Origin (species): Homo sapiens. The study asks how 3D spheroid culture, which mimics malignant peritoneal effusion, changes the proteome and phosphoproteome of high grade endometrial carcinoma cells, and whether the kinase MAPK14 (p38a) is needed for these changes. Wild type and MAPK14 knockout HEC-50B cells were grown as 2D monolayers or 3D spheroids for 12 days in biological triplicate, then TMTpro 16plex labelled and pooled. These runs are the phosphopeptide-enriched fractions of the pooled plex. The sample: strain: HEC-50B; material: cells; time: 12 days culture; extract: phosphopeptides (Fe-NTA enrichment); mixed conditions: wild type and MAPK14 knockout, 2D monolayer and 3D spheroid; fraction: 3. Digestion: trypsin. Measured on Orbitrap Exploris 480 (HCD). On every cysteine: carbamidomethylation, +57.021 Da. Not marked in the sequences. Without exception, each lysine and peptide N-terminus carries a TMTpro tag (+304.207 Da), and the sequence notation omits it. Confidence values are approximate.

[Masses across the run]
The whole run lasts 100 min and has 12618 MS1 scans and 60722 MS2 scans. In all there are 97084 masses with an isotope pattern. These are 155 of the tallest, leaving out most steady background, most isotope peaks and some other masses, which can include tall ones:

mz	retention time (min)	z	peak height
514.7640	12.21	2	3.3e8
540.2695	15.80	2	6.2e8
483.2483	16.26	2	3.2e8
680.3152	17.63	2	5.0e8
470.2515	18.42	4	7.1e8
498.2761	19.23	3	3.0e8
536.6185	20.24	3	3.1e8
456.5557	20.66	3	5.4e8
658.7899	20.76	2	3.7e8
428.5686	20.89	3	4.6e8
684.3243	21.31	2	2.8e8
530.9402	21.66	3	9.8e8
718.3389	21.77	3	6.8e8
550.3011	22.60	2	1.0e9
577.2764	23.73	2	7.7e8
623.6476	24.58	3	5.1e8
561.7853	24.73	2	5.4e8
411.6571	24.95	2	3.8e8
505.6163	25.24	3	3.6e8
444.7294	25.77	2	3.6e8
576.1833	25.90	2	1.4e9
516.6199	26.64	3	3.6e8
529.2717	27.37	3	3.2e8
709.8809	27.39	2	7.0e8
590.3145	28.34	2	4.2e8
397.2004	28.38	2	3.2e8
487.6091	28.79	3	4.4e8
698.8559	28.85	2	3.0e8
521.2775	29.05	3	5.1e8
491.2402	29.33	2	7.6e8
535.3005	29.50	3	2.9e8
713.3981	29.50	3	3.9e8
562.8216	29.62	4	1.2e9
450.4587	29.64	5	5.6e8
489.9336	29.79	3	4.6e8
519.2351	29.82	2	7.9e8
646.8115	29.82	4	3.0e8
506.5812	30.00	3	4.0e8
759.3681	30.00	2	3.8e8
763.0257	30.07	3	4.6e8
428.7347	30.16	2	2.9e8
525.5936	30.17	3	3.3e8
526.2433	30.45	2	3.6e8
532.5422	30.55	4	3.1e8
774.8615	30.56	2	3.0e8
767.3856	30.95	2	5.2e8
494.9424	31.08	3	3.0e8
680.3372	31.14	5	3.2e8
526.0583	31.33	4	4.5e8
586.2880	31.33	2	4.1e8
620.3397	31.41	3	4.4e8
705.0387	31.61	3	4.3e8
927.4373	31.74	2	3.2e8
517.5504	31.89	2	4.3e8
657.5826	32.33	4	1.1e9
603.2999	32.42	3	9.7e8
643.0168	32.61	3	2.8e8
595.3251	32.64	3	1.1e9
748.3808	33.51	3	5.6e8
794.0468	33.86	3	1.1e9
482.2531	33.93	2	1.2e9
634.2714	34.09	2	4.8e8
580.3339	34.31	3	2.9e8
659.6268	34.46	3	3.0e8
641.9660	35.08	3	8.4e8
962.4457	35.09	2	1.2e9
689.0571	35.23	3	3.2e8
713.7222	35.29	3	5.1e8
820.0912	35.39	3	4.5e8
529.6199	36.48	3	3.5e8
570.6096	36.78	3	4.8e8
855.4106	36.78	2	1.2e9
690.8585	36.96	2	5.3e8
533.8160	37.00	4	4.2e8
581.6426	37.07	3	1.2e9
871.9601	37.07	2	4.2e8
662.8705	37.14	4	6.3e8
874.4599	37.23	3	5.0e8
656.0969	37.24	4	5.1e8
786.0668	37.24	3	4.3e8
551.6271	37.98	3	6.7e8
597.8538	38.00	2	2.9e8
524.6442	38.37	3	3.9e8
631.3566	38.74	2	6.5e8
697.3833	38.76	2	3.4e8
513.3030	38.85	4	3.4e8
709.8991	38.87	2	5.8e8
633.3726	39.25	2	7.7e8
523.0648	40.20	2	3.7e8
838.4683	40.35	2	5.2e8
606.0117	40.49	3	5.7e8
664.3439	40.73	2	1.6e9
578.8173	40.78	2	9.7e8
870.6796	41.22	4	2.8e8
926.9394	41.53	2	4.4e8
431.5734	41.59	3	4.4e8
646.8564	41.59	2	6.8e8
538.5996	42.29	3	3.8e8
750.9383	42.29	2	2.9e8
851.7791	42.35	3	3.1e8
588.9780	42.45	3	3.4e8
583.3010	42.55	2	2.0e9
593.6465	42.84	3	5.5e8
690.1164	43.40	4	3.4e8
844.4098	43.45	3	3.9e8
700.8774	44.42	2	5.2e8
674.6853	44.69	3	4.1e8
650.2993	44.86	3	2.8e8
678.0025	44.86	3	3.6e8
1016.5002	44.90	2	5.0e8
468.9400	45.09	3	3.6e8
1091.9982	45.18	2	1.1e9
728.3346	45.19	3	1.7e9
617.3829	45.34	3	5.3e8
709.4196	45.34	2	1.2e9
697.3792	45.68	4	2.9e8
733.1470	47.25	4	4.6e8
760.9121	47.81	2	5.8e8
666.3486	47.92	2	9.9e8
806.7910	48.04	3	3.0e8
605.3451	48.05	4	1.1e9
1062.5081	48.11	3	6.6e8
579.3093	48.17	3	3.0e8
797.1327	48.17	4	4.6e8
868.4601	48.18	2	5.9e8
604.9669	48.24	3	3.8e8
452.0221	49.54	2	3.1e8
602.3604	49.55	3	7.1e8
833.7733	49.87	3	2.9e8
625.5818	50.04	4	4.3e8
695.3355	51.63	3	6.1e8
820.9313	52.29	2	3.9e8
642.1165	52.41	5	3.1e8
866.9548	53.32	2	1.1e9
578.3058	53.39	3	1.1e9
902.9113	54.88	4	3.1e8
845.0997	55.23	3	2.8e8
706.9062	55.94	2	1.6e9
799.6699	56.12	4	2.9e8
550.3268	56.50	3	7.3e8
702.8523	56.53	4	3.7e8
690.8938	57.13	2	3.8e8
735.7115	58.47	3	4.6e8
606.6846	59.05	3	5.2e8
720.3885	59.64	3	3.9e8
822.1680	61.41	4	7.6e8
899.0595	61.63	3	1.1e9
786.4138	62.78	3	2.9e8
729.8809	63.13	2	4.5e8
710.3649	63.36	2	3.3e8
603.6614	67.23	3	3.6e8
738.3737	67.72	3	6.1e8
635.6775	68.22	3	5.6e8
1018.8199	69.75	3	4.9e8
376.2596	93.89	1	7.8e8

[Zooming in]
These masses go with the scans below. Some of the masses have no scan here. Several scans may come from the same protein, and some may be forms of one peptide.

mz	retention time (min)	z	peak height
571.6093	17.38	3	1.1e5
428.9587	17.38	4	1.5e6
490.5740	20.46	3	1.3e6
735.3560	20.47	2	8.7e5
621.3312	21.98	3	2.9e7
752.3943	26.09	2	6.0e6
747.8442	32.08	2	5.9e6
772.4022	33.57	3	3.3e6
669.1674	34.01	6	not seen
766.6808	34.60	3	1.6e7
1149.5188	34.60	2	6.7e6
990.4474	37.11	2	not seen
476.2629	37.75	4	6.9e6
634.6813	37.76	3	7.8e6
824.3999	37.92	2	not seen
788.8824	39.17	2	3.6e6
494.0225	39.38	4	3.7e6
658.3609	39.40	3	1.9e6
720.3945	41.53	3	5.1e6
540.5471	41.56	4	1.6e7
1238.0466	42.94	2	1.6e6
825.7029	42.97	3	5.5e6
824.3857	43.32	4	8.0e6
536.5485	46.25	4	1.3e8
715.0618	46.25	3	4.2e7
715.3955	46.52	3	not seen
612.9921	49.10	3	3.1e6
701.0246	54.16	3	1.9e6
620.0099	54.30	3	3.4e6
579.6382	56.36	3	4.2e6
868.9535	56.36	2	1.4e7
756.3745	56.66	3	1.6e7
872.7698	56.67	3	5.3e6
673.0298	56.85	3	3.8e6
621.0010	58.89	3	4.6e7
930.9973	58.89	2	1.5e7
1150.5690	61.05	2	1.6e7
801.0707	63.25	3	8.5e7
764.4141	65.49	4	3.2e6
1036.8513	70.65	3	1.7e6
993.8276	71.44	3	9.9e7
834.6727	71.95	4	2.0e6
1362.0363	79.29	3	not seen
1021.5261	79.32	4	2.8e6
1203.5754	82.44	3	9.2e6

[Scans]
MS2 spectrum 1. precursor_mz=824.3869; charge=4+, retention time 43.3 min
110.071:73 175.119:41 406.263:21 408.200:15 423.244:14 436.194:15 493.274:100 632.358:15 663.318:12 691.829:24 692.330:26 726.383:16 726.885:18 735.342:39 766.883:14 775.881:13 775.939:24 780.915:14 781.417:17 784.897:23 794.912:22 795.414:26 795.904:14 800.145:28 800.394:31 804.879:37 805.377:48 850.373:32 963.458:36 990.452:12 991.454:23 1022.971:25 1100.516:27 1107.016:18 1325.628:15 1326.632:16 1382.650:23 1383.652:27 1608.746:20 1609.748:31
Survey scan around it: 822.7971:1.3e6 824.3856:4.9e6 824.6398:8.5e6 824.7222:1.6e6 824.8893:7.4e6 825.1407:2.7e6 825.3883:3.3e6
Peak annotations:
175.119	y1
735.342	y6
850.373	y7
963.458	y8
1100.516	y9
1325.628	y12
663.318	y12++
1382.650	y13
691.829	y13++
1608.746	y15
804.879	y15++
406.263	b1
632.358	b3
423.244	b5++
493.274	b7-H3PO4++
726.383	b13-H3PO4++
794.912	b14-H3PO4++
436.194	int(PGSGH)
110.071	imm. H
692.330	y13++ isotope
726.885	b13-H3PO4++ isotope
795.414	b14-H3PO4++ isotope
805.377	y15++ isotope
1326.632	y12 isotope
1383.652	y13 isotope
1609.748	y15 isotope
Sequence: TPEGRAS[Phospho]PAPGSGHPEGPGAHLDMNSLDR
Certainty: high, 90%
From: Mitochondrial import receptor subunit TOM70 (TOMM70, O94826)

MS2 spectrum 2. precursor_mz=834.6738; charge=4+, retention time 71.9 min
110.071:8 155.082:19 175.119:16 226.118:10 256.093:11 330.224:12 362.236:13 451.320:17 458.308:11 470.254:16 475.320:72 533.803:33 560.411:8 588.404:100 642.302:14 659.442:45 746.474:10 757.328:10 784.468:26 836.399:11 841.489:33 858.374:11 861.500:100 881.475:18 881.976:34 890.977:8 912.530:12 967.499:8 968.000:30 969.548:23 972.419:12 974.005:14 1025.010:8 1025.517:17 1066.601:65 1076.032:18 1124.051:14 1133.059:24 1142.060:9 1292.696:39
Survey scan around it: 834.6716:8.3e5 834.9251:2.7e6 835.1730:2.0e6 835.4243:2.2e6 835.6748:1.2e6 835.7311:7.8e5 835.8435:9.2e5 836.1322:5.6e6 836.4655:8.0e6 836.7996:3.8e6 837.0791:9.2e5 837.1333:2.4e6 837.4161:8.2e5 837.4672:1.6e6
Peak annotations:
175.119	y1
458.308	y4
784.468	y7
841.489	y8
912.530	y9
969.548	y10
1066.601	y11
533.803	y11++
1292.696	y13
362.236	b1
475.320	b2
588.404	b3
659.442	b4
746.474	b5
861.500	b6
881.475	y17-H3PO4++
967.499	y19-H3PO4++
1025.010	y20-H3PO4++
560.411	a3
155.082	int(PG)
226.118	int(PGA)
881.976	y17-H3PO4++ isotope
1025.517	y20-H3PO4++ isotope
Sequence: GLLASDLNTDGDMRVT[Phospho]PEPGAGPTQGLLR
Certainty: very high, 99%
From: Transcriptional repressor p66-alpha (GATAD2A, Q86YP4)

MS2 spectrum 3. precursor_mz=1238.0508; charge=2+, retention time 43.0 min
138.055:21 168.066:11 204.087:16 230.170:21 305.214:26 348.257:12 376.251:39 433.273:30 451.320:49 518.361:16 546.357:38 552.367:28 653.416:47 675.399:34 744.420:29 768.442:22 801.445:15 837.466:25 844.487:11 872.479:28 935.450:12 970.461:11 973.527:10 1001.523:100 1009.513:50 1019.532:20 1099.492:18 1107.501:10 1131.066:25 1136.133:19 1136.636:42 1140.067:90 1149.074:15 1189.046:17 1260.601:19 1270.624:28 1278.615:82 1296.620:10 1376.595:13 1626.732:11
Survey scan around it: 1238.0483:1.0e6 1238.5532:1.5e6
Peak annotations:
451.320	y1
552.367	y2
653.416	y3
768.442	y4
935.450	y5
1376.595	y10
376.251	b1
433.273	b2
546.357	b3
675.399	b4
970.461	b7
1099.492	b8
837.466	y5-H3PO4
1009.513	y7-H3PO4
1278.615	y10-H3PO4
744.420	b5-H3PO4
801.445	b6-H3PO4
872.479	b7-H3PO4
1001.523	b8-H3PO4
1270.624	b11-H3PO4
348.257	a1
518.361	a3
1189.046	precursor-H3PO4++
305.214	tag ion
Sequence: AGLES[Phospho]GAEPGDGDS[Phospho]DTTK
Certainty: very high, 99%
From: H/ACA ribonucleoprotein complex subunit DKC1 (DKC1, O60832)

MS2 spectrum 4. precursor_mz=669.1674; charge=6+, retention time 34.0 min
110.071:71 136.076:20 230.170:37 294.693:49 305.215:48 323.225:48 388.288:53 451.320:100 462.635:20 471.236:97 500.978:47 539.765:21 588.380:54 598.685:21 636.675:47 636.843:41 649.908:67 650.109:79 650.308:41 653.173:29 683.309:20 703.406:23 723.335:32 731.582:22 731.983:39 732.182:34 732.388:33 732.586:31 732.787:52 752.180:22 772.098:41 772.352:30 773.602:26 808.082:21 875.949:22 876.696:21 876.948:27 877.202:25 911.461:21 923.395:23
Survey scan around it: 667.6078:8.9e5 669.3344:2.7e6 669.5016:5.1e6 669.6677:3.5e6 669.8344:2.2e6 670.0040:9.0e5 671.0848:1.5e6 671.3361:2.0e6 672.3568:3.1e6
Peak annotations: -
Sequence: no confident match

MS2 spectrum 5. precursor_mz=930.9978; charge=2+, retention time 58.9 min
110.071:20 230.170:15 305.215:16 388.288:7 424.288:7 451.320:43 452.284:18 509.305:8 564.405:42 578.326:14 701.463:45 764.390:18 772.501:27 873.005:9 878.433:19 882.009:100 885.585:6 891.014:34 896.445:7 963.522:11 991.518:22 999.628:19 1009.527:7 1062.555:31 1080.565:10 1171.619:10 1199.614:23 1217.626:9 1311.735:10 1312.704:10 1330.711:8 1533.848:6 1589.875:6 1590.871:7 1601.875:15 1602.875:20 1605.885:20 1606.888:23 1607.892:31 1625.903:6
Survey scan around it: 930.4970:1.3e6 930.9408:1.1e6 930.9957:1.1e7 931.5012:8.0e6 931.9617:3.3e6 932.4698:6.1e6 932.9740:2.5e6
Peak annotations:
451.320	y1
564.405	y2
701.463	y3
772.501	y4
885.585	y5
999.628	y6
452.284	b1
509.305	b2
1311.735	y10-H3PO4
578.326	b3-H3PO4
764.390	b5-H3PO4
878.433	b6-H3PO4
991.518	b7-H3PO4
1062.555	b8-H3PO4
1199.614	b9-H3PO4
1312.704	b10-H3PO4
424.288	a1
882.009	precursor-H3PO4++
110.071	imm. H
305.215	tag ion
Sequence: FGS[Phospho]ADNIAHLK
Certainty: very high, 99%
From: Transmembrane and coiled-coil domain protein 3 (TMCC3, Q9ULS5) (or a close relative)

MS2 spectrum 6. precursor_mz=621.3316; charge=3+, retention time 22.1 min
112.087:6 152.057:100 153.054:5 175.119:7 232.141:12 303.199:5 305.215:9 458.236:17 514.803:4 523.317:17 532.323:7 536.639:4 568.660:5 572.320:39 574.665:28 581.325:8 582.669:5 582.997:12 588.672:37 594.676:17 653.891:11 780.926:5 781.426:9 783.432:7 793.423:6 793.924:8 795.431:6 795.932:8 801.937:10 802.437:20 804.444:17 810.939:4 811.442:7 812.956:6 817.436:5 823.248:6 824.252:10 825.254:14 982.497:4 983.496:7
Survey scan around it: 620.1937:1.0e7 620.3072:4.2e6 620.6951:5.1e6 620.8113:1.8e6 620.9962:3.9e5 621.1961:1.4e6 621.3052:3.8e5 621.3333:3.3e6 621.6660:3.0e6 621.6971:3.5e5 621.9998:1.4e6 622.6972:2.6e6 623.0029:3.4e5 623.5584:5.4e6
Peak annotations:
175.119	y1
232.141	y2
458.236	y4
653.891	b6-H3PO4++
588.672	precursor-H3PO4+++
112.087	imm. R-NH3
305.215	tag ion
Sequence: NSERKT[Phospho]PEGR
Certainty: low, 60%
Other possibilities: NS[Phospho]ERKTPEGR [very low, 25%]
Same sequence; the site is what is uncertain.
From: Mitochondrial import receptor subunit TOM70 (TOMM70, O94826)

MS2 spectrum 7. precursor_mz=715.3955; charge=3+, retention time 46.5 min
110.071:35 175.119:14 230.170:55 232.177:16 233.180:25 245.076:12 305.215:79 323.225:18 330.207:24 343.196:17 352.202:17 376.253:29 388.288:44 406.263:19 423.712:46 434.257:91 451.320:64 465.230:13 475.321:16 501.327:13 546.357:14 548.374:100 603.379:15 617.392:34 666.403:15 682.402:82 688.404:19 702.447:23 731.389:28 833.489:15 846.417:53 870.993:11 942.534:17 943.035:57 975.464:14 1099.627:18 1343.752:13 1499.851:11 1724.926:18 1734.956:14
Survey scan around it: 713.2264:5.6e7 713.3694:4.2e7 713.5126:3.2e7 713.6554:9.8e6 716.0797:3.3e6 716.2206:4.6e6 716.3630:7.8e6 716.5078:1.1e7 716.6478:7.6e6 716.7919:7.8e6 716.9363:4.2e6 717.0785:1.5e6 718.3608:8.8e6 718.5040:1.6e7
Peak annotations:
451.320	y1
376.253	b1
475.321	b2
546.357	b3
603.379	b4
702.447	b5
833.489	b6
1099.627	y7-H3PO4
1343.752	y9-H3PO4
1499.851	y11-H3PO4
682.402	precursor-H3PO4+++
110.071	imm. H
305.215	tag ion
Sequence: AVAGVMITAS[Phospho]HNRK isolated at M+1
Certainty: moderate, 80%
Other possibilities: AVAGVMIT[Phospho]ASHNRK isolated at M+1 [very low, 10%]
Same sequence; the site is what is uncertain.
From: Glucose 1,6-bisphosphate synthase (PGM2L1, Q6PCE3)

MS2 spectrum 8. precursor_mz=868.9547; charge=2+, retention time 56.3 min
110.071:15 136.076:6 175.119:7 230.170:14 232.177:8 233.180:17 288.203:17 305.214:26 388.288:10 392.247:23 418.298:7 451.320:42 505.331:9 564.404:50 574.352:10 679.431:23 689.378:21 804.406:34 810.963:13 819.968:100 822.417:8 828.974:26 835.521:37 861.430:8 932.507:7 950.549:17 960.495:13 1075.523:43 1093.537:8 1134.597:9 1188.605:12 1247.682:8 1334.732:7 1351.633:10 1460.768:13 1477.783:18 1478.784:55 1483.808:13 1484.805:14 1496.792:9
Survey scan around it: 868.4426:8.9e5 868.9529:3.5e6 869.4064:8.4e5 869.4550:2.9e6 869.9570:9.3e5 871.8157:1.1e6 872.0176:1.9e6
Peak annotations:
451.320	y1
564.404	y2
679.431	y3
835.521	y5
950.549	y6
392.247	b1
505.331	b2
1134.597	y8-H3PO4
1247.682	y9-H3PO4
574.352	b3-H3PO4
689.378	b4-H3PO4
804.406	b5-H3PO4
861.430	b6-H3PO4
960.495	b7-H3PO4
1075.523	b8-H3PO4
1188.605	b9-H3PO4
819.968	precursor-H3PO4++
305.214	tag ion
Sequence: SLS[Phospho]DDGVDLK
Certainty: very high, 99%
From: Tyrosine-protein kinase Lyn (LYN, P07948)

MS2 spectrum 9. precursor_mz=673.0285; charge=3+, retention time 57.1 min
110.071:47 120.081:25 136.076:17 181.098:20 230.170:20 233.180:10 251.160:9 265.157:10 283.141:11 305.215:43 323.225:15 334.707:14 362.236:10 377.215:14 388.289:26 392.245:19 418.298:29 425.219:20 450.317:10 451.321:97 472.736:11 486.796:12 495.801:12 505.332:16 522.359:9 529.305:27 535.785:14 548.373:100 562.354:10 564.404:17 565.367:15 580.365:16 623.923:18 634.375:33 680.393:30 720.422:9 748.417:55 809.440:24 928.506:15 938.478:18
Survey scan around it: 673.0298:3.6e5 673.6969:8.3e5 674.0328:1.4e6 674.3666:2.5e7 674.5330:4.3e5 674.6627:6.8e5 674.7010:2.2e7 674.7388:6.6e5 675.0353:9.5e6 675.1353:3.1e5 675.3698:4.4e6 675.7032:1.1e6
Peak annotations:
451.321	y1
548.373	y2
535.785	y6++
392.245	b1
505.332	b2
634.375	b3
748.417	b4
486.796	y6-H3PO4++
928.506	b6-H2O
720.422	a4
120.081	imm. F
305.215	tag ion
Sequence: SLENPTPPFT[Phospho]PK isolated at M+1
Certainty: moderate, 75%
Other possibilities: SLENPT[Phospho]PPFTPK isolated at M+1 [very low, 15%]
Same sequence; the site is what is uncertain.
From: Rho guanine nucleotide exchange factor 11 (ARHGEF11, O15085)

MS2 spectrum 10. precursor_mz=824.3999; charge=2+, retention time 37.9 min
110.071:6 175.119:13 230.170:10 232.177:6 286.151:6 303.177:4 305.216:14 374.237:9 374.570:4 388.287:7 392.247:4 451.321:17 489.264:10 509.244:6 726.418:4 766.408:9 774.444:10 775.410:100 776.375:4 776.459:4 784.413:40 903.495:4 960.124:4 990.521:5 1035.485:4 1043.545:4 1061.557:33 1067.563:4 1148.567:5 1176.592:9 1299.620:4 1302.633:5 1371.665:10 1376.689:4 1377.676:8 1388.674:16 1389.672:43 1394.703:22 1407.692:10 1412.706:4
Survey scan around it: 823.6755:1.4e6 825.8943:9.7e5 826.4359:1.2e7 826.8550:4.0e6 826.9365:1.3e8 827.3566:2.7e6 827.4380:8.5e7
Peak annotations:
175.119	y1
303.177	y2
774.444	y7
903.495	y8
990.521	y9
1061.557	y10
1176.592	y11
286.151	y2-NH3
1043.545	y10-H2O
489.264	b2-H3PO4
776.375	b5-H3PO4
1035.485	b8-H3PO4
1148.567	b9-H3PO4
775.410	precursor-H3PO4++
305.216	tag ion
Sequence: S[Phospho]DASETTGLVQR
Certainty: very high, 99%
From: Rho guanine nucleotide exchange factor 11 (ARHGEF11, O15085)

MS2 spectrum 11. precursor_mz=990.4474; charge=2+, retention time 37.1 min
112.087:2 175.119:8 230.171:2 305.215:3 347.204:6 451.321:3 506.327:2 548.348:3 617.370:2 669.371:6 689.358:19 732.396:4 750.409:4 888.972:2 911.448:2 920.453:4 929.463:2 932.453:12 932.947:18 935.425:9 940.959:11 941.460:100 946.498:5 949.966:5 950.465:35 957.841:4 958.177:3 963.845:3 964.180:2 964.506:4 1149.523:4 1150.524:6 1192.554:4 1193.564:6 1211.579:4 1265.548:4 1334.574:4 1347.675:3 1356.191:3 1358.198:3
Peak annotations:
175.119	y1
347.204	y3
689.358	y7
935.425	y9
1149.523	y11
548.348	b2
617.370	b3-H3PO4
732.396	b4-H3PO4
946.498	b6-H3PO4
1192.554	b8-H3PO4
940.959	precursor-H3PO4++
112.087	imm. R-NH3
305.215	tag ion
941.460	precursor-H3PO4++ isotope
1150.524	y11 isotope
1193.564	b8-H3PO4 isotope
Sequence: SRS[Phospho]DVDMDAAAEATR isolated at M+1
Certainty: high, 90%
Other possibilities: S[Phospho]RSDVDMDAAAEATR isolated at M+1 [very low, 5%]
Same sequence; the site is what is uncertain.
From: Rho guanine nucleotide exchange factor 11 (ARHGEF11, O15085)

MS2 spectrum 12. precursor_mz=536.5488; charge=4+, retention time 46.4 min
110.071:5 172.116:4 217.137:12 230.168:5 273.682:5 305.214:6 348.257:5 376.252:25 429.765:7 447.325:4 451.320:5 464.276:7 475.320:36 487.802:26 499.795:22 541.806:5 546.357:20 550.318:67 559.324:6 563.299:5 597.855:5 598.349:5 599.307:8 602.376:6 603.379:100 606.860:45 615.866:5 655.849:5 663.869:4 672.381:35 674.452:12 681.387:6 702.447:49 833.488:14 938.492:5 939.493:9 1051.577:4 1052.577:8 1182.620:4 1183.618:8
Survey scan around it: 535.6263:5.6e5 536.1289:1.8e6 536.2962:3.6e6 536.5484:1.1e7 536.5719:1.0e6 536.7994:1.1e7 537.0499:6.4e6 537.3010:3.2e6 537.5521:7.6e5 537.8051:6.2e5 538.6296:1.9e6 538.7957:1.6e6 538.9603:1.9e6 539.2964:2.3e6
Peak annotations:
451.320	y1
429.765	y4++
599.307	y7++
655.849	y8++
376.252	b1
475.320	b2
546.357	b3
603.379	b4
702.447	b5
833.488	b6
464.276	y5-H3PO4++
499.795	y6-H3PO4++
550.318	y7-H3PO4++
606.860	y8-H3PO4++
672.381	y9-H3PO4++
348.257	a1
447.325	a2
674.452	a5
110.071	imm. H
305.214	tag ion
Sequence: AVAGVMITAS[Phospho]HNRK
Certainty: very high, 99%
From: Glucose 1,6-bisphosphate synthase (PGM2L1, Q6PCE3)

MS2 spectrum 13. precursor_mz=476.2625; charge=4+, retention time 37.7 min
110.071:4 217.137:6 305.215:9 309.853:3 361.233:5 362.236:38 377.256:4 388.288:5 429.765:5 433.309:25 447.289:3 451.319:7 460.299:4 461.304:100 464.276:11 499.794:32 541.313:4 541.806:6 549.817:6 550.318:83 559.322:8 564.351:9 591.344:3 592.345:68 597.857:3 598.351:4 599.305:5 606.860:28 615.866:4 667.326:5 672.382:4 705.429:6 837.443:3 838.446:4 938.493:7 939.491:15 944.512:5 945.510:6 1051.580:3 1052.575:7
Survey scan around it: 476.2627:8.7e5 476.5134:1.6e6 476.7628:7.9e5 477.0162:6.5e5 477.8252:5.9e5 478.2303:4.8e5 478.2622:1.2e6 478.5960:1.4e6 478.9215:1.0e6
Against scan 12, this peptide measures about 241.15 Da lighter. The peaks in common include scan 12's y1, y4++ and y7++. Moved by the same mass: that scan's b4 to 362.236 (b1 here), b5 to 461.304 (b2 here), b6 to 592.345 (b3 here).
Peak annotations:
451.319	y1
361.233	y3++
429.765	y4++
599.305	y7++
362.236	b1
461.304	b2
592.345	b3
705.429	b4
464.276	y5-H3PO4++
499.794	y6-H3PO4++
550.318	y7-H3PO4++
606.860	y8-H3PO4++
672.382	y9-H3PO4++
433.309	a2
564.351	a3
110.071	imm. H
305.215	tag ion
Sequence: GVMITAS[Phospho]HNRK
Certainty: very high, 99%
From: Glucose 1,6-bisphosphate synthase (PGM2L1, Q6PCE3)

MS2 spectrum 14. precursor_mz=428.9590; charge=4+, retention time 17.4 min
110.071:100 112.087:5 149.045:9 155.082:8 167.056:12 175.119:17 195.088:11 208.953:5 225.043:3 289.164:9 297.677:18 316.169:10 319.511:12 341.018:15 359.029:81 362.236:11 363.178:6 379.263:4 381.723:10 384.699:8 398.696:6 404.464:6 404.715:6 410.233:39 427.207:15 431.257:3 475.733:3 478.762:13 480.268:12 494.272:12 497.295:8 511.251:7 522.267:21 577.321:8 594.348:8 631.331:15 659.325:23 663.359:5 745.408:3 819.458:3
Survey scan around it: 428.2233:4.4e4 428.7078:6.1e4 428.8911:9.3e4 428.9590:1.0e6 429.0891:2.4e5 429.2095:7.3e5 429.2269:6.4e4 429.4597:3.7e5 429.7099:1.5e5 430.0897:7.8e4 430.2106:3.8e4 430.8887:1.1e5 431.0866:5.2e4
Peak annotations:
175.119	y1
362.236	b1
522.267	b2
659.325	b3
398.696	b4++
427.207	b5++
475.733	b6++
511.251	b7++
497.295	y4-H3PO4
594.348	y5-H3PO4
297.677	y5-H3PO4++
381.723	y7-H3PO4++
819.458	y8-H3PO4
410.233	y8-H3PO4++
478.762	y9-H3PO4++
494.272	a2
631.331	a3
404.464	precursor-H3PO4++++
155.082	int(GP)
195.088	int(HG)
363.178	int(HGPA)
110.071	imm. H
112.087	imm. R-NH3
404.715	precursor-H3PO4++++ isotope
Sequence: GCHHGPAPPS[Phospho]RR
Certainty: very high, 99%
From: Period circadian protein homolog 1 (PER1, O15534)

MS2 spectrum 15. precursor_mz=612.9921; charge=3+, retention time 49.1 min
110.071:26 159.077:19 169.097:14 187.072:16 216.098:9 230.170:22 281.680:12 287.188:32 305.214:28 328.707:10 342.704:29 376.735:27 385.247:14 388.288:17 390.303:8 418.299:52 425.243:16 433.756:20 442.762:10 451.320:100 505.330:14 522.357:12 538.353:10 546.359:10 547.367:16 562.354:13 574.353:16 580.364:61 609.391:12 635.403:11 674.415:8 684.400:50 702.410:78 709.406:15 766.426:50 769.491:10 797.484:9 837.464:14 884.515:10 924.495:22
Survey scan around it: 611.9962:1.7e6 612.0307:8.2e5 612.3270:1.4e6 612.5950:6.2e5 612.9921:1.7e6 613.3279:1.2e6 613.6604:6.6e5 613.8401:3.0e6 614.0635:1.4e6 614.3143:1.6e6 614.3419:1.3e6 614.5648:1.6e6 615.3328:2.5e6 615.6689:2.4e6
Peak annotations:
451.320	y1
580.364	y2
709.406	y3
766.426	y4
837.464	y5
924.495	y6
418.299	b1
505.330	b2
562.354	y2-H2O
281.680	y2-H2O++
574.353	b3-H3PO4
702.410	b4-H3PO4
390.303	a1
159.077	int(SA)
187.072	int(GE)
216.098	int(SAG)
305.214	tag ion
Sequence: LSS[Phospho]QISAGEEK
Certainty: very high, 98%
From: Protein LYRIC (MTDH, Q86UE4)

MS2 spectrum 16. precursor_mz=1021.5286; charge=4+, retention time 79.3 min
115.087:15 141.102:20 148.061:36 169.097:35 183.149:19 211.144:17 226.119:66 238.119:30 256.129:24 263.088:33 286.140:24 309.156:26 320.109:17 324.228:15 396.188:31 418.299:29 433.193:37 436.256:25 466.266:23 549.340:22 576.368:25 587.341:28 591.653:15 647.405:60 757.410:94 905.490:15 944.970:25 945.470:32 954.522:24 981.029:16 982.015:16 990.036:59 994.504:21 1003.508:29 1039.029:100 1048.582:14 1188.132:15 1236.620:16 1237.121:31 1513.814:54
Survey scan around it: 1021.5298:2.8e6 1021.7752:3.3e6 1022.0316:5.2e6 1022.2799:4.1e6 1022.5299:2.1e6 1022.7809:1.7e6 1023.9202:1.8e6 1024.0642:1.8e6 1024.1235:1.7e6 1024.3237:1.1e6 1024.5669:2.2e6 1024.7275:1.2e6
Peak annotations:
148.061	y1
263.088	y2
320.109	y3
433.193	y4
418.299	b1
576.368	b3
647.405	b4
587.341	b8++
1003.508	b16++
1039.029	b17++
1513.814	b12-H3PO4
757.410	b12-H3PO4++
944.970	b15-H2O++
945.470	b15-NH3++
954.522	b16-H3PO4++
994.504	b16-H2O++
990.036	b17-H3PO4++
1236.620	b22-H2O++
1237.121	b22-NH3++
141.102	int(AP-CO)
169.097	int(AP)
183.149	int(LP-CO)
211.144	int(LP)
226.119	int(PQ)
238.119	int(PAS-H2O)
256.129	int(PAS)
286.140	int(LGD)
324.228	int(PIL)
436.256	int(LPQP)
466.266	int(PPTVA)
549.340	int(PQPIL)
Sequence: LSAAPCIRPSSS[Phospho]PPTVAPASASLPQPILSNQGILGDE
Certainty: low, 60%
Other possibilities: LSAAPCIRPSS[Phospho]SPPTVAPASASLPQPILSNQGILGDE [very low, 15%]; LSAAPCIRPS[Phospho]SSPPTVAPASASLPQPILSNQGILGDE [very low, 15%]
Same sequence; the site is what is uncertain.
From: Isoform 4 of Nischarin (NISCH, Q9Y2I1-4)

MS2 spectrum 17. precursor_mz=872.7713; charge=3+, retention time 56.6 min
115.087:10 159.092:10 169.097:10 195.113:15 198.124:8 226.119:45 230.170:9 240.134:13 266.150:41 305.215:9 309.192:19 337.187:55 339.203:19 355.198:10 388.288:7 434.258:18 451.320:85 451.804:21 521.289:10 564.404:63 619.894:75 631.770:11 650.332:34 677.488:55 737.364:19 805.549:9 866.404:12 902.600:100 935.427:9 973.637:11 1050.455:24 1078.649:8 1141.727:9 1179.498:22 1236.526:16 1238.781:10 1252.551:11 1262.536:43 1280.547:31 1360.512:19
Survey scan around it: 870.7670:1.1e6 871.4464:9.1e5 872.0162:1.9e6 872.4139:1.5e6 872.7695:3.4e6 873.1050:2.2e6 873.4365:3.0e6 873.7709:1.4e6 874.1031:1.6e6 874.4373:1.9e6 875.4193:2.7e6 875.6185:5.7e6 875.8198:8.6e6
Peak annotations:
451.320	y1
564.404	y2
677.488	y3
805.549	y4
902.600	y5
451.804	y5++
973.637	y6
1141.727	y8
1238.781	y9
619.894	y9++
434.258	b1
521.289	b2
650.332	b3
737.364	b4
866.404	b5
935.427	b6-H3PO4
1050.455	b7-H3PO4
1179.498	b8-H3PO4
1280.547	b9-H3PO4
1360.512	b9-H2O
169.097	int(PA)
195.113	int(PP)
198.124	int(PQ-CO)
226.119	int(PQ)
240.134	int(PAA)
266.150	int(PPA)
337.187	int(PPAA)
339.203	int(PQL)
305.215	tag ion
Sequence: ESESES[Phospho]DETPPAAPQLIK
Certainty: very high, 98%
From: H/ACA ribonucleoprotein complex subunit DKC1 (DKC1, O60832)

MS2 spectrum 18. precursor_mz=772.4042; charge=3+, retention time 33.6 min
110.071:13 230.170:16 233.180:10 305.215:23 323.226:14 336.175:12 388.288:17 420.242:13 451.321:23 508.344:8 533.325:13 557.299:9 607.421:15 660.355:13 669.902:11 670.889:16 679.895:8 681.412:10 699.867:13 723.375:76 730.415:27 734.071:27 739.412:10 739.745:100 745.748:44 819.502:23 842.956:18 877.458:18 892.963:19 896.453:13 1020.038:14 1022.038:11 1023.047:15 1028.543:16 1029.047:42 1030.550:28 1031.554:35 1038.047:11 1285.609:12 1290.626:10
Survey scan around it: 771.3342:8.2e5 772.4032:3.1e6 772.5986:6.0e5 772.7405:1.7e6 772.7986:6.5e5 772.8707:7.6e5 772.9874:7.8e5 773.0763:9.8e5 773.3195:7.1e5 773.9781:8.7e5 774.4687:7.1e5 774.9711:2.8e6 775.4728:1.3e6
Peak annotations:
451.321	y1
607.421	y2
819.502	y4
533.325	b2
877.458	b5
670.889	y9-H3PO4++
842.956	y12-H3PO4++
699.867	b10-H3PO4++
739.745	precursor-H3PO4+++
305.215	tag ion
Sequence: LDSQEPGRQT[Phospho]PDRK
Certainty: high, 90%
From: Uncharacterized protein CXorf38 (CXorf38, Q8TB03)

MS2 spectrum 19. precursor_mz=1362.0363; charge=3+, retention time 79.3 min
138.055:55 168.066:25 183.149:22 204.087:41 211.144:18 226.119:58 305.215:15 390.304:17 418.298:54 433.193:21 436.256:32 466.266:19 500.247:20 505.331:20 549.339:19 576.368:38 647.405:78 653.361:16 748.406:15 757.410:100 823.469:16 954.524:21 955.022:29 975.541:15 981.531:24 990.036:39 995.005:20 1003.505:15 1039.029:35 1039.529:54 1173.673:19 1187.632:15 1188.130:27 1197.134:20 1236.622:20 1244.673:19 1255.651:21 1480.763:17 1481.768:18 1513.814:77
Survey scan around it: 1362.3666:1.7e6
Peak annotations:
433.193	y4
1255.651	y12
1480.763	y14
418.298	b1
505.331	b2
576.368	b3
647.405	b4
1173.673	b8
1003.505	b16++
1039.029	b17++
1513.814	b12-H3PO4
757.410	b12-H3PO4++
954.524	b16-H3PO4++
990.036	b17-H3PO4++
1236.622	b22-H2O++
390.304	a1
183.149	int(LP-CO)
211.144	int(LP)
226.119	int(PQ)
436.256	int(LPQP)
466.266	int(PPTVA)
549.339	int(PQPIL)
653.361	int(PILSNQ)
305.215	tag ion
955.022	b16-H3PO4++ isotope
1039.529	b17++ isotope
1481.768	y14 isotope
Sequence: LSAAPCIRPSSS[Phospho]PPTVAPASASLPQPILSNQGILGDE isolated at M+1
Certainty: low, 60%
Other possibilities: LSAAPCIRPSS[Phospho]SPPTVAPASASLPQPILSNQGILGDE isolated at M+1 [very low, 15%]; LSAAPCIRPS[Phospho]SSPPTVAPASASLPQPILSNQGILGDE isolated at M+1 [very low, 15%]
Same sequence; the site is what is uncertain.
From: Isoform 4 of Nischarin (NISCH, Q9Y2I1-4)

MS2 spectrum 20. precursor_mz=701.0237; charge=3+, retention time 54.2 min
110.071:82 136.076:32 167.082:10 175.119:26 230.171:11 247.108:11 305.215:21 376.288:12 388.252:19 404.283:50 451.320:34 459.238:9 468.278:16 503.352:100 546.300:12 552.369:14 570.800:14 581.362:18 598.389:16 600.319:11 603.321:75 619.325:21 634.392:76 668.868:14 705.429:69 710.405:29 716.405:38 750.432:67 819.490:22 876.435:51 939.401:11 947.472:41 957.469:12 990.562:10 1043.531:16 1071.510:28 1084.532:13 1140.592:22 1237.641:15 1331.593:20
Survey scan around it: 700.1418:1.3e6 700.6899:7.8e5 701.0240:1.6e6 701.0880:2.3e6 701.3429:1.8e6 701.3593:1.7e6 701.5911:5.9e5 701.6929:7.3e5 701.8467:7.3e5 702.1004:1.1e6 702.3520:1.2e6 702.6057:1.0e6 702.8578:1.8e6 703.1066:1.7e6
Peak annotations:
451.320	y1
552.369	y2
459.238	y5++
468.278	b1
581.362	b2
710.405	b3
957.469	b5
1071.510	b6
819.490	y5-H3PO4
136.076	imm. Y
305.215	tag ion
Sequence: YLESCNLPS[Phospho]TTK
Certainty: moderate, 65%
Other possibilities: YLESCNLPST[Phospho]TK [very low, 35%]
Same sequence; the site is what is uncertain.
From: Period circadian protein homolog 1 (PER1, O15534)

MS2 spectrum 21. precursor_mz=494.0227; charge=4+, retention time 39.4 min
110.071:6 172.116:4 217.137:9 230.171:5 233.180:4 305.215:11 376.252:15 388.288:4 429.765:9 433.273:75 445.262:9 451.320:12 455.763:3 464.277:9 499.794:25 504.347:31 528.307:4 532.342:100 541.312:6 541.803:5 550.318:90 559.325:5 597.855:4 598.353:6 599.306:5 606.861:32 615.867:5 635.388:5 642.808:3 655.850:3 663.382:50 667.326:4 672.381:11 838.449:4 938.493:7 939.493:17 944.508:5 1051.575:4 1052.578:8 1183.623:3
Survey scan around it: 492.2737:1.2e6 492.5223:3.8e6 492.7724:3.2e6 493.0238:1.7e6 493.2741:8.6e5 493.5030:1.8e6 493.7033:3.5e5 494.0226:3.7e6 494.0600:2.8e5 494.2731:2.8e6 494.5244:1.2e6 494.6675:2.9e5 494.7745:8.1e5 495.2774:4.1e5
Against scan 13, this peptide measures about 71.04 Da heavier. Recurring here: scan 13's y1, y4++ and y7++. Shifted by that mass: scan 13's b1 to 433.273 (b2 here), b2 to 532.342 (b3 here), b3 to 663.382 (b4 here).
Peak annotations:
451.320	y1
429.765	y4++
599.306	y7++
655.850	y8++
376.252	b1
433.273	b2
532.342	b3
663.382	b4
464.277	y5-H3PO4++
499.794	y6-H3PO4++
550.318	y7-H3PO4++
606.861	y8-H3PO4++
672.381	y9-H3PO4++
504.347	a3
635.388	a4
110.071	imm. H
305.215	tag ion
Sequence: AGVMITAS[Phospho]HNRK
Certainty: very high, 99%
From: Glucose 1,6-bisphosphate synthase (PGM2L1, Q6PCE3)

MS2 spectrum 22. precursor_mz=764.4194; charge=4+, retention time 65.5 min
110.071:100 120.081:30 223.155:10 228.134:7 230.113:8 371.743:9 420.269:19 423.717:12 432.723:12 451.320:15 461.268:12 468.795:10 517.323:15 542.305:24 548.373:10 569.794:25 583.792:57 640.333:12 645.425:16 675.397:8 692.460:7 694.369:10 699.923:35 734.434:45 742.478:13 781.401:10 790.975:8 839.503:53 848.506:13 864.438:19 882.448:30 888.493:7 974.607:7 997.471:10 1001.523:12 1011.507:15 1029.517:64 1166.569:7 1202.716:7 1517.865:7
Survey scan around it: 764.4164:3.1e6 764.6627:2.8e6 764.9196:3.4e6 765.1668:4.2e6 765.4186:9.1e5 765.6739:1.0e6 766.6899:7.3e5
Peak annotations:
542.305	y5
974.607	y6
1202.716	y8
699.923	y10++
888.493	y13++
694.369	b4
781.401	b5
882.448	b6
1029.517	b7
1166.569	b8
583.792	b8++
640.333	b9++
734.434	y11-H3PO4++
790.975	y12-H3PO4++
839.503	y13-H3PO4++
461.268	b2-H2O
864.438	b6-H2O
1011.507	b7-H2O
1001.523	a7
110.071	imm. H
120.081	imm. F
Sequence: SSSQSTFHIPLS[Phospho]PVEVKPGNVR
Certainty: high, 90%
From: Rho guanine nucleotide exchange factor 11 (ARHGEF11, O15085)

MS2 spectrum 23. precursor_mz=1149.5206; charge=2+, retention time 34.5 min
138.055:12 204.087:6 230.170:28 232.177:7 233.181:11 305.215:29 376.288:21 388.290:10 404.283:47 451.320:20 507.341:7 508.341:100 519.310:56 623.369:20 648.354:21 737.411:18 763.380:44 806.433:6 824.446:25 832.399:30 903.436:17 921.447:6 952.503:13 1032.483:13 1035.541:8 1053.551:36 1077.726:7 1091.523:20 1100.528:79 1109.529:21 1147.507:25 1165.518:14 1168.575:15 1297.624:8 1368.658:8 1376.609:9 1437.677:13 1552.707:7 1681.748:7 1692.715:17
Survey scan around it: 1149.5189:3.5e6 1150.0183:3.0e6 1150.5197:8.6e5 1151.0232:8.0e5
Peak annotations:
451.320	y1
508.341	y2
623.369	y3
737.411	y4
824.446	y5
952.503	y6
1053.551	y7
1168.575	y8
1297.624	y9
1368.658	y10
404.283	b1
519.310	b2
648.354	b3
763.380	b4
806.433	y5-H2O
1035.541	y7-H2O
1437.677	y11-H3PO4
1552.707	y12-H3PO4
1681.748	y13-H3PO4
832.399	b5-H3PO4
903.436	b6-H3PO4
1032.483	b7-H3PO4
1147.507	b8-H3PO4
1376.609	b10-H3PO4
1692.715	b13-H3PO4
376.288	a1
1100.528	precursor-H3PO4++
305.215	tag ion
Sequence: VDEDS[Phospho]AEDTQSNDGK
Certainty: very high, 99%
From: STE20-like serine/threonine-protein kinase (SLK, Q9H2G2)

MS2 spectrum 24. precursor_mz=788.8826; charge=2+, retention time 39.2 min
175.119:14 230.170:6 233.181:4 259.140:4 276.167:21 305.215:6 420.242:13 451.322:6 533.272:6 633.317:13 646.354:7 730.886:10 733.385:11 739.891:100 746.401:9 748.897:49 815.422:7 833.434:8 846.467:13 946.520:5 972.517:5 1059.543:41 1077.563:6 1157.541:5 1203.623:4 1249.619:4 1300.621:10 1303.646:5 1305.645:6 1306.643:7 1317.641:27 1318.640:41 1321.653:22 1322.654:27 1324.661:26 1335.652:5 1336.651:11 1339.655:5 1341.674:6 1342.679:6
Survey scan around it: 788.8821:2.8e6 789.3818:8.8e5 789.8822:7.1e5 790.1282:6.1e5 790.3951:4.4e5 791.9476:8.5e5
Peak annotations:
175.119	y1
276.167	y2
533.272	y4
646.354	y5
733.385	y6
846.467	y7
420.242	b1
259.140	y2-NH3
972.517	y9-H3PO4
1059.543	y10-H3PO4
633.317	b4-H3PO4
746.401	b5-H3PO4
833.434	b6-H3PO4
946.520	b7-H3PO4
1203.623	b9-H3PO4
739.891	precursor-H3PO4++
305.215	tag ion
Sequence: DSGS[Phospho]ISLQETR
Certainty: high, 95%
From: STE20-like serine/threonine-protein kinase (SLK, Q9H2G2)

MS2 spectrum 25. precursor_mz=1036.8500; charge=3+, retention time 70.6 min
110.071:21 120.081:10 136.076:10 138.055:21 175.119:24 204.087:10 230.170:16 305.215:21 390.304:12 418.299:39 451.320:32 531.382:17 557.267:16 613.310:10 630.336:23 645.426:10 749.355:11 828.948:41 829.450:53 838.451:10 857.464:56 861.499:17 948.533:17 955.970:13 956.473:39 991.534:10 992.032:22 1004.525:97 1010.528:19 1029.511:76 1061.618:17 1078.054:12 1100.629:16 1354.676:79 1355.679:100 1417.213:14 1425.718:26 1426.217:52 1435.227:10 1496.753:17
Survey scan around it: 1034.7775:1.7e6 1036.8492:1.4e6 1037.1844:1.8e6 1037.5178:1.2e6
Peak annotations:
175.119	y1
630.336	y5
857.464	y7
1029.511	y9
1354.676	y12
955.970	y17++
418.299	b1
531.382	b2
645.426	b3
861.499	b5
613.310	y5-NH3
1100.629	b8-H3PO4
828.948	b13-H3PO4++
991.534	b16-H3PO4++
390.304	a1
557.267	int(PSRTD)
305.215	tag ion
829.450	b13-H3PO4++ isotope
992.032	b16-H3PO4++ isotope
1355.679	y12 isotope
Sequence: LINSELGS[Phospho]PSRTDPLDGDVQPATWR
Certainty: high, 85%
Other possibilities: another sequence or form [very low, 15%]
From: Heparan-alpha-glucosaminide N-acetyltransferase (HGSNAT, Q68CP4)

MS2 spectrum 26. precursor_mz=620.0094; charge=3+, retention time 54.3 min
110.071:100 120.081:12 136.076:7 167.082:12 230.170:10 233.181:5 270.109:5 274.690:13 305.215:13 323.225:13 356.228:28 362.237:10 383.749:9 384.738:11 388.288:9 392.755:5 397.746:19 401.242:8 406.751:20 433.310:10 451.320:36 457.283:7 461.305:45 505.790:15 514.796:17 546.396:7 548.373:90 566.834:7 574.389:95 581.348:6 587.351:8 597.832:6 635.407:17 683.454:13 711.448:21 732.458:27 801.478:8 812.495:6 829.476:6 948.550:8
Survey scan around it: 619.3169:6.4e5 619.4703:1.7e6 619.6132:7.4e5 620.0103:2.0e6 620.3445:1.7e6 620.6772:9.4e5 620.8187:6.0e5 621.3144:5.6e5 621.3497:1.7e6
Peak annotations:
451.320	y1
548.373	y2
274.690	y2++
635.407	y3
732.458	y4
362.237	b1
461.305	b2
574.389	b3
711.448	b4
356.228	b4++
812.495	b5
406.751	b5++
801.478	y5-H3PO4
401.242	y5-H3PO4++
948.550	y6-H3PO4
397.746	b5-H2O++
514.796	b7-H3PO4++
433.310	a2
546.396	a3
683.454	a4
587.351	precursor-H3PO4+++
110.071	imm. H
120.081	imm. F
305.215	tag ion
Sequence: GVLHTFS[Phospho]PSPK
Certainty: very high, 99%
From: Transcriptional repressor p66-alpha (GATAD2A, Q86YP4)

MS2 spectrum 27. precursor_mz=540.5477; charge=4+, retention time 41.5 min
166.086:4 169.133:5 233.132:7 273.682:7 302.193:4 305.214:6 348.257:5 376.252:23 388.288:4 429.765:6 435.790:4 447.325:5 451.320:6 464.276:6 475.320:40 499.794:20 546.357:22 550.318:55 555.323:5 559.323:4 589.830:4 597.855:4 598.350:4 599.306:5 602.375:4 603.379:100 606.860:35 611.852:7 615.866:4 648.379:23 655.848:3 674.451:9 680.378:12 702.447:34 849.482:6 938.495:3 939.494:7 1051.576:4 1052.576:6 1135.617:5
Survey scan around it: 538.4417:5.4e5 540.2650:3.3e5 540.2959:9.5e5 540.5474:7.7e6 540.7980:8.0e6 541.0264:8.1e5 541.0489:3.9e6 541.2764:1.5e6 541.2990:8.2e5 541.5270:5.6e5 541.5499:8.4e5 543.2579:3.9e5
Relative to scan 12, the neutral mass is about 16.00 Da heavier. Recurring here: scan 12's b2, b3, b4, b5, y1, y4++, y7++ and y8++. Moved by the same mass: scan 12's b6 to 849.482.
Peak annotations:
451.320	y1
429.765	y4++
599.306	y7++
655.848	y8++
376.252	b1
475.320	b2
546.357	b3
603.379	b4
702.447	b5
849.482	b6
464.276	y5-H3PO4++
499.794	y6-H3PO4++
550.318	y7-H3PO4++
606.860	y8-H3PO4++
680.378	y9-H3PO4++
348.257	a1
447.325	a2
674.451	a5
305.214	tag ion
Sequence: AVAGVM[Oxidation]ITAS[Phospho]HNRK
Certainty: very high, 99%
From: Glucose 1,6-bisphosphate synthase (PGM2L1, Q6PCE3)

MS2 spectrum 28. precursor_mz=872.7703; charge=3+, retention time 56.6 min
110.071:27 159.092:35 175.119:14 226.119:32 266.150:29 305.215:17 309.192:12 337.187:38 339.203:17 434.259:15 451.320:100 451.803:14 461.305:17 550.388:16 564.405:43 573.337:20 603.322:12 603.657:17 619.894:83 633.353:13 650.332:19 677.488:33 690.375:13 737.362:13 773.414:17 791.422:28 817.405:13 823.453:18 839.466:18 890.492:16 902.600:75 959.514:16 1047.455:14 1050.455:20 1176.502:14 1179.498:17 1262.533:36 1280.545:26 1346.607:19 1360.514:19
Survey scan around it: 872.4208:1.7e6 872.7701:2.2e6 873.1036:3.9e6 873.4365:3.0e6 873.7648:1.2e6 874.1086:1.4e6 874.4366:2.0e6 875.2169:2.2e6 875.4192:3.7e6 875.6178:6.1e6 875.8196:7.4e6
Same precursor as scan 17 and at about the same time. The peaks in common include that scan's b3, b4, y1, y2, y3, y5, y5++ and y9++.
Peak annotations:
451.320	y1
564.405	y2
677.488	y3
902.600	y5
451.803	y5++
619.894	y9++
434.259	b1
650.332	b3
737.362	b4
1050.455	b7-H3PO4
1179.498	b8-H3PO4
1280.545	b9-H3PO4
1360.514	b9-H2O
226.119	int(PQ)
266.150	int(PPA)
337.187	int(PPAA)
339.203	int(PQL)
305.215	tag ion
Sequence: ESESES[Phospho]DETPPAAPQLIK
Certainty: high, 90%
Other possibilities: ESES[Phospho]ESDETPPAAPQLIK [very low, 10%]
Same sequence; the site is what is uncertain.
From: H/ACA ribonucleoprotein complex subunit DKC1 (DKC1, O60832)

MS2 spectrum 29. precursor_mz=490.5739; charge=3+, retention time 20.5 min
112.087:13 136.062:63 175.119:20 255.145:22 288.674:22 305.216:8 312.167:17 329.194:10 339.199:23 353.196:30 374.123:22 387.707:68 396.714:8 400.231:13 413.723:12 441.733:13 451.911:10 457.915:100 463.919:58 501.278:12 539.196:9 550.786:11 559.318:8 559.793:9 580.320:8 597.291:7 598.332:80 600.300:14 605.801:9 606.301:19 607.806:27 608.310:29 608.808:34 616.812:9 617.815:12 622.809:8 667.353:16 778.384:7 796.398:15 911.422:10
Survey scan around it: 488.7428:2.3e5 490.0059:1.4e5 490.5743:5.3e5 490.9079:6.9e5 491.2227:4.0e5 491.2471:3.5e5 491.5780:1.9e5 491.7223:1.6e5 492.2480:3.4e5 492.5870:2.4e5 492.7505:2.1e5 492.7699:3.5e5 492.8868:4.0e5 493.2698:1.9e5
Peak annotations:
175.119	y1
329.194	y3
400.231	y4
501.278	y5
598.332	y6
288.674	b2++
353.196	b3++
255.145	y2-NH3
312.167	y3-NH3
580.320	y6-H2O
667.353	y7-H3PO4
796.398	y8-H3PO4
911.422	y9-H3PO4
559.318	b2-NH3
387.707	b4-H3PO4++
550.786	b8-H3PO4++
457.915	precursor-H3PO4+++
112.087	imm. R-NH3
305.216	tag ion
Sequence: RDES[Phospho]PTAGPR
Certainty: very high, 99%
From: Nuclear factor of activated T-cells, cytoplasmic 1 (NFATC1, O95644)

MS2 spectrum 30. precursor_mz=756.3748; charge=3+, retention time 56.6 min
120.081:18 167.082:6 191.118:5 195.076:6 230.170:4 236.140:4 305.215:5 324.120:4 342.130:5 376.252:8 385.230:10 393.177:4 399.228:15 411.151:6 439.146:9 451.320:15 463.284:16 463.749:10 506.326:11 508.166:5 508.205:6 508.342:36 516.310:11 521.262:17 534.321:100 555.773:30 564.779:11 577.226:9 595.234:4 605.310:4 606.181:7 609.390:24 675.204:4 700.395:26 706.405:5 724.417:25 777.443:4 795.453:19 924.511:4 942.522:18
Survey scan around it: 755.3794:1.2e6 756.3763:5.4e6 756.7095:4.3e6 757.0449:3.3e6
Peak annotations:
451.320	y1
508.342	y2
609.390	y3
724.417	y4
795.453	y5
942.522	y6
376.252	b1
463.284	b2
534.321	b3
706.405	y4-H2O
777.443	y5-H2O
924.511	y6-H2O
516.310	b3-H2O
700.395	b5-H3PO4
506.326	a3
324.120	int(PED-H2O)
342.130	int(PED)
606.181	int(PS[Phospho]PED)
120.081	imm. F
305.215	tag ion
Sequence: ASAPS[Phospho]PEDSVFADTGK
Certainty: very high, 99%
From: TBC1 domain family member 8 (TBC1D8, O95759)

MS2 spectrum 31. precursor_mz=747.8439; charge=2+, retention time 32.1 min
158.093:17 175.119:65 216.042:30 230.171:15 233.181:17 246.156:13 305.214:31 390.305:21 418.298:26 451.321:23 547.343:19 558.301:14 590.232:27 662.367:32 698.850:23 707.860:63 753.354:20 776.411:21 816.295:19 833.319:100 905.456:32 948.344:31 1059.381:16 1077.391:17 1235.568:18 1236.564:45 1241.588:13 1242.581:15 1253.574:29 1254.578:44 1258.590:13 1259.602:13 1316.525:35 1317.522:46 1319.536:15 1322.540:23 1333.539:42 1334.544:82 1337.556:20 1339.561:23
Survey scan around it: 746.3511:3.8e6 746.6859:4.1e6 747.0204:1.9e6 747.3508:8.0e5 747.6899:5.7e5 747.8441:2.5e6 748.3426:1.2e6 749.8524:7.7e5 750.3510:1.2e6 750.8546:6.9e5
Peak annotations:
175.119	y1
246.156	y2
590.232	y4
833.319	y6
948.344	y7
1077.391	y8
418.298	b1
547.343	b2
662.367	b3
776.411	b4
905.456	b5
158.093	y1-NH3
816.295	y6-NH3
1059.381	y8-H2O
390.305	a1
698.850	precursor-H3PO4++
216.042	imm. Y(ph)
305.214	tag ion
Sequence: IEDNEY[Phospho]TAR
Certainty: very high, 99%
From: Tyrosine-protein kinase Lyn (LYN, P07948) (or a close relative)

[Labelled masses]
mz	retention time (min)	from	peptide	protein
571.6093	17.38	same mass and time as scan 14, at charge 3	GCHHGPAPPS[Phospho]RR	PER1
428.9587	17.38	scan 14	GCHHGPAPPS[Phospho]RR	PER1
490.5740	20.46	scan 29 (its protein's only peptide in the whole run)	RDES[Phospho]PTAGPR	NFATC1 (rests on one peptide)
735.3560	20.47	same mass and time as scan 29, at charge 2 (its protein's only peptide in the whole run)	RDES[Phospho]PTAGPR	NFATC1 (rests on one peptide)
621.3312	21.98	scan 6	NSERKT[Phospho]PEGR (site uncertain)	TOMM70
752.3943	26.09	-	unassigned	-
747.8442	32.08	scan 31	IEDNEY[Phospho]TAR	LYN (or a close relative)
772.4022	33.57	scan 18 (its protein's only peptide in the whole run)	LDSQEPGRQT[Phospho]PDRK	CXorf38 (rests on one peptide)
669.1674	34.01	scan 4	unassigned	-
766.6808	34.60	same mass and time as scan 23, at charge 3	VDEDS[Phospho]AEDTQSNDGK	SLK
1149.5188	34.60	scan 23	VDEDS[Phospho]AEDTQSNDGK	SLK
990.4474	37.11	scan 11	SRS[Phospho]DVDMDAAAEATR isolated at M+1 (site uncertain)	ARHGEF11
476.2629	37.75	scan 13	GVMITAS[Phospho]HNRK	PGM2L1
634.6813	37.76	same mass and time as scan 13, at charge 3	GVMITAS[Phospho]HNRK	PGM2L1
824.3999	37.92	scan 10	S[Phospho]DASETTGLVQR	ARHGEF11
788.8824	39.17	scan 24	DSGS[Phospho]ISLQETR	SLK
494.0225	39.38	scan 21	AGVMITAS[Phospho]HNRK	PGM2L1
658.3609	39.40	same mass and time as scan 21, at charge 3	AGVMITAS[Phospho]HNRK	PGM2L1
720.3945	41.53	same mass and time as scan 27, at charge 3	AVAGVM[Oxidation]ITAS[Phospho]HNRK	PGM2L1
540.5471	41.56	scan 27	AVAGVM[Oxidation]ITAS[Phospho]HNRK	PGM2L1
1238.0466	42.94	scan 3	AGLES[Phospho]GAEPGDGDS[Phospho]DTTK	DKC1
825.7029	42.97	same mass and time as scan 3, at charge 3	AGLES[Phospho]GAEPGDGDS[Phospho]DTTK	DKC1
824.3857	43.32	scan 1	TPEGRAS[Phospho]PAPGSGHPEGPGAHLDMNSLDR	TOMM70
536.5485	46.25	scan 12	AVAGVMITAS[Phospho]HNRK	PGM2L1
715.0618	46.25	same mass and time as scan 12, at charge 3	AVAGVMITAS[Phospho]HNRK	PGM2L1
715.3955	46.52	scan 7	AVAGVMITAS[Phospho]HNRK isolated at M+1 (site uncertain)	PGM2L1
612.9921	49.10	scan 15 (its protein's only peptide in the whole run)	LSS[Phospho]QISAGEEK	MTDH (rests on one peptide)
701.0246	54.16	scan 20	YLESCNLPS[Phospho]TTK (site uncertain)	PER1
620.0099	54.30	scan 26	GVLHTFS[Phospho]PSPK	GATAD2A
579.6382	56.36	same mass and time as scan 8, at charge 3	SLS[Phospho]DDGVDLK	LYN
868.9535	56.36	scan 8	SLS[Phospho]DDGVDLK	LYN
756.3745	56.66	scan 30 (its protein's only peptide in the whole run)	ASAPS[Phospho]PEDSVFADTGK	TBC1D8 (rests on one peptide)
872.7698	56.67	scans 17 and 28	ESESES[Phospho]DETPPAAPQLIK	DKC1
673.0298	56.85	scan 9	SLENPTPPFT[Phospho]PK isolated at M+1 (site uncertain)	ARHGEF11
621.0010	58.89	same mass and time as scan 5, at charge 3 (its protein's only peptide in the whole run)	FGS[Phospho]ADNIAHLK	TMCC3 (or a close relative) (rests on one peptide)
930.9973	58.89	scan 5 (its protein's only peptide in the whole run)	FGS[Phospho]ADNIAHLK	TMCC3 (or a close relative) (rests on one peptide)
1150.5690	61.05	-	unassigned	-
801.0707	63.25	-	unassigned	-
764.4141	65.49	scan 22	SSSQSTFHIPLS[Phospho]PVEVKPGNVR	ARHGEF11
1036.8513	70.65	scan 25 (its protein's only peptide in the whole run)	LINSELGS[Phospho]PSRTDPLDGDVQPATWR	HGSNAT (rests on one peptide)
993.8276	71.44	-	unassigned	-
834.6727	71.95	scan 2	GLLASDLNTDGDMRVT[Phospho]PEPGAGPTQGLLR	GATAD2A
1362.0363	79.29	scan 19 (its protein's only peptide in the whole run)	LSAAPCIRPSSS[Phospho]PPTVAPASASLPQPILSNQGILGDE isolated at M+1 (site uncertain)	NISCH (rests on one peptide)
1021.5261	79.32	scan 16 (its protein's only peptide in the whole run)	LSAAPCIRPSSS[Phospho]PPTVAPASASLPQPILSNQGILGDE (site uncertain)	NISCH (rests on one peptide)
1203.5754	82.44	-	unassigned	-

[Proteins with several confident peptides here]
- Scans 1 and 6: 2 peptides of Mitochondrial import receptor subunit TOM70 (TOMM70, O94826). These scans cover residues 80-113 of its 608 residues.
- Scans 2 and 26: 2 peptides of Transcriptional repressor p66-alpha (GATAD2A, Q86YP4). These scans cover residues 34-62 and 540-550 of its 633 residues.
- Scans 3, 17 and 28: 2 peptides of H/ACA ribonucleoprotein complex subunit DKC1 (DKC1, O60832). These scans cover residues 450-467 and 481-498 of its 514 residues.
- Scans 7, 12, 13, 21 and 27: 3 peptides of Glucose 1,6-bisphosphate synthase (PGM2L1, Q6PCE3). These scans cover residues 166-179 of its 622 residues.
- Scans 8 and 31: 2 peptides of Tyrosine-protein kinase Lyn (LYN, P07948). These scans cover residues 11-20 and 392-400 of its 512 residues. 1 of the peptides could also come from a close relative.
- Scans 9, 10, 11 and 22: 4 peptides of Rho guanine nucleotide exchange factor 11 (ARHGEF11, O15085). These scans cover residues 35-46, 545-566, 633-647 and 663-674 of its 1522 residues.
- Scans 14 and 20: 2 peptides of Period circadian protein homolog 1 (PER1, O15534). These scans cover residues 637-648 and 821-832 of its 1290 residues.
- Scans 23 and 24: 2 peptides of STE20-like serine/threonine-protein kinase (SLK, Q9H2G2). These scans cover residues 561-575 and 776-786 of its 1235 residues.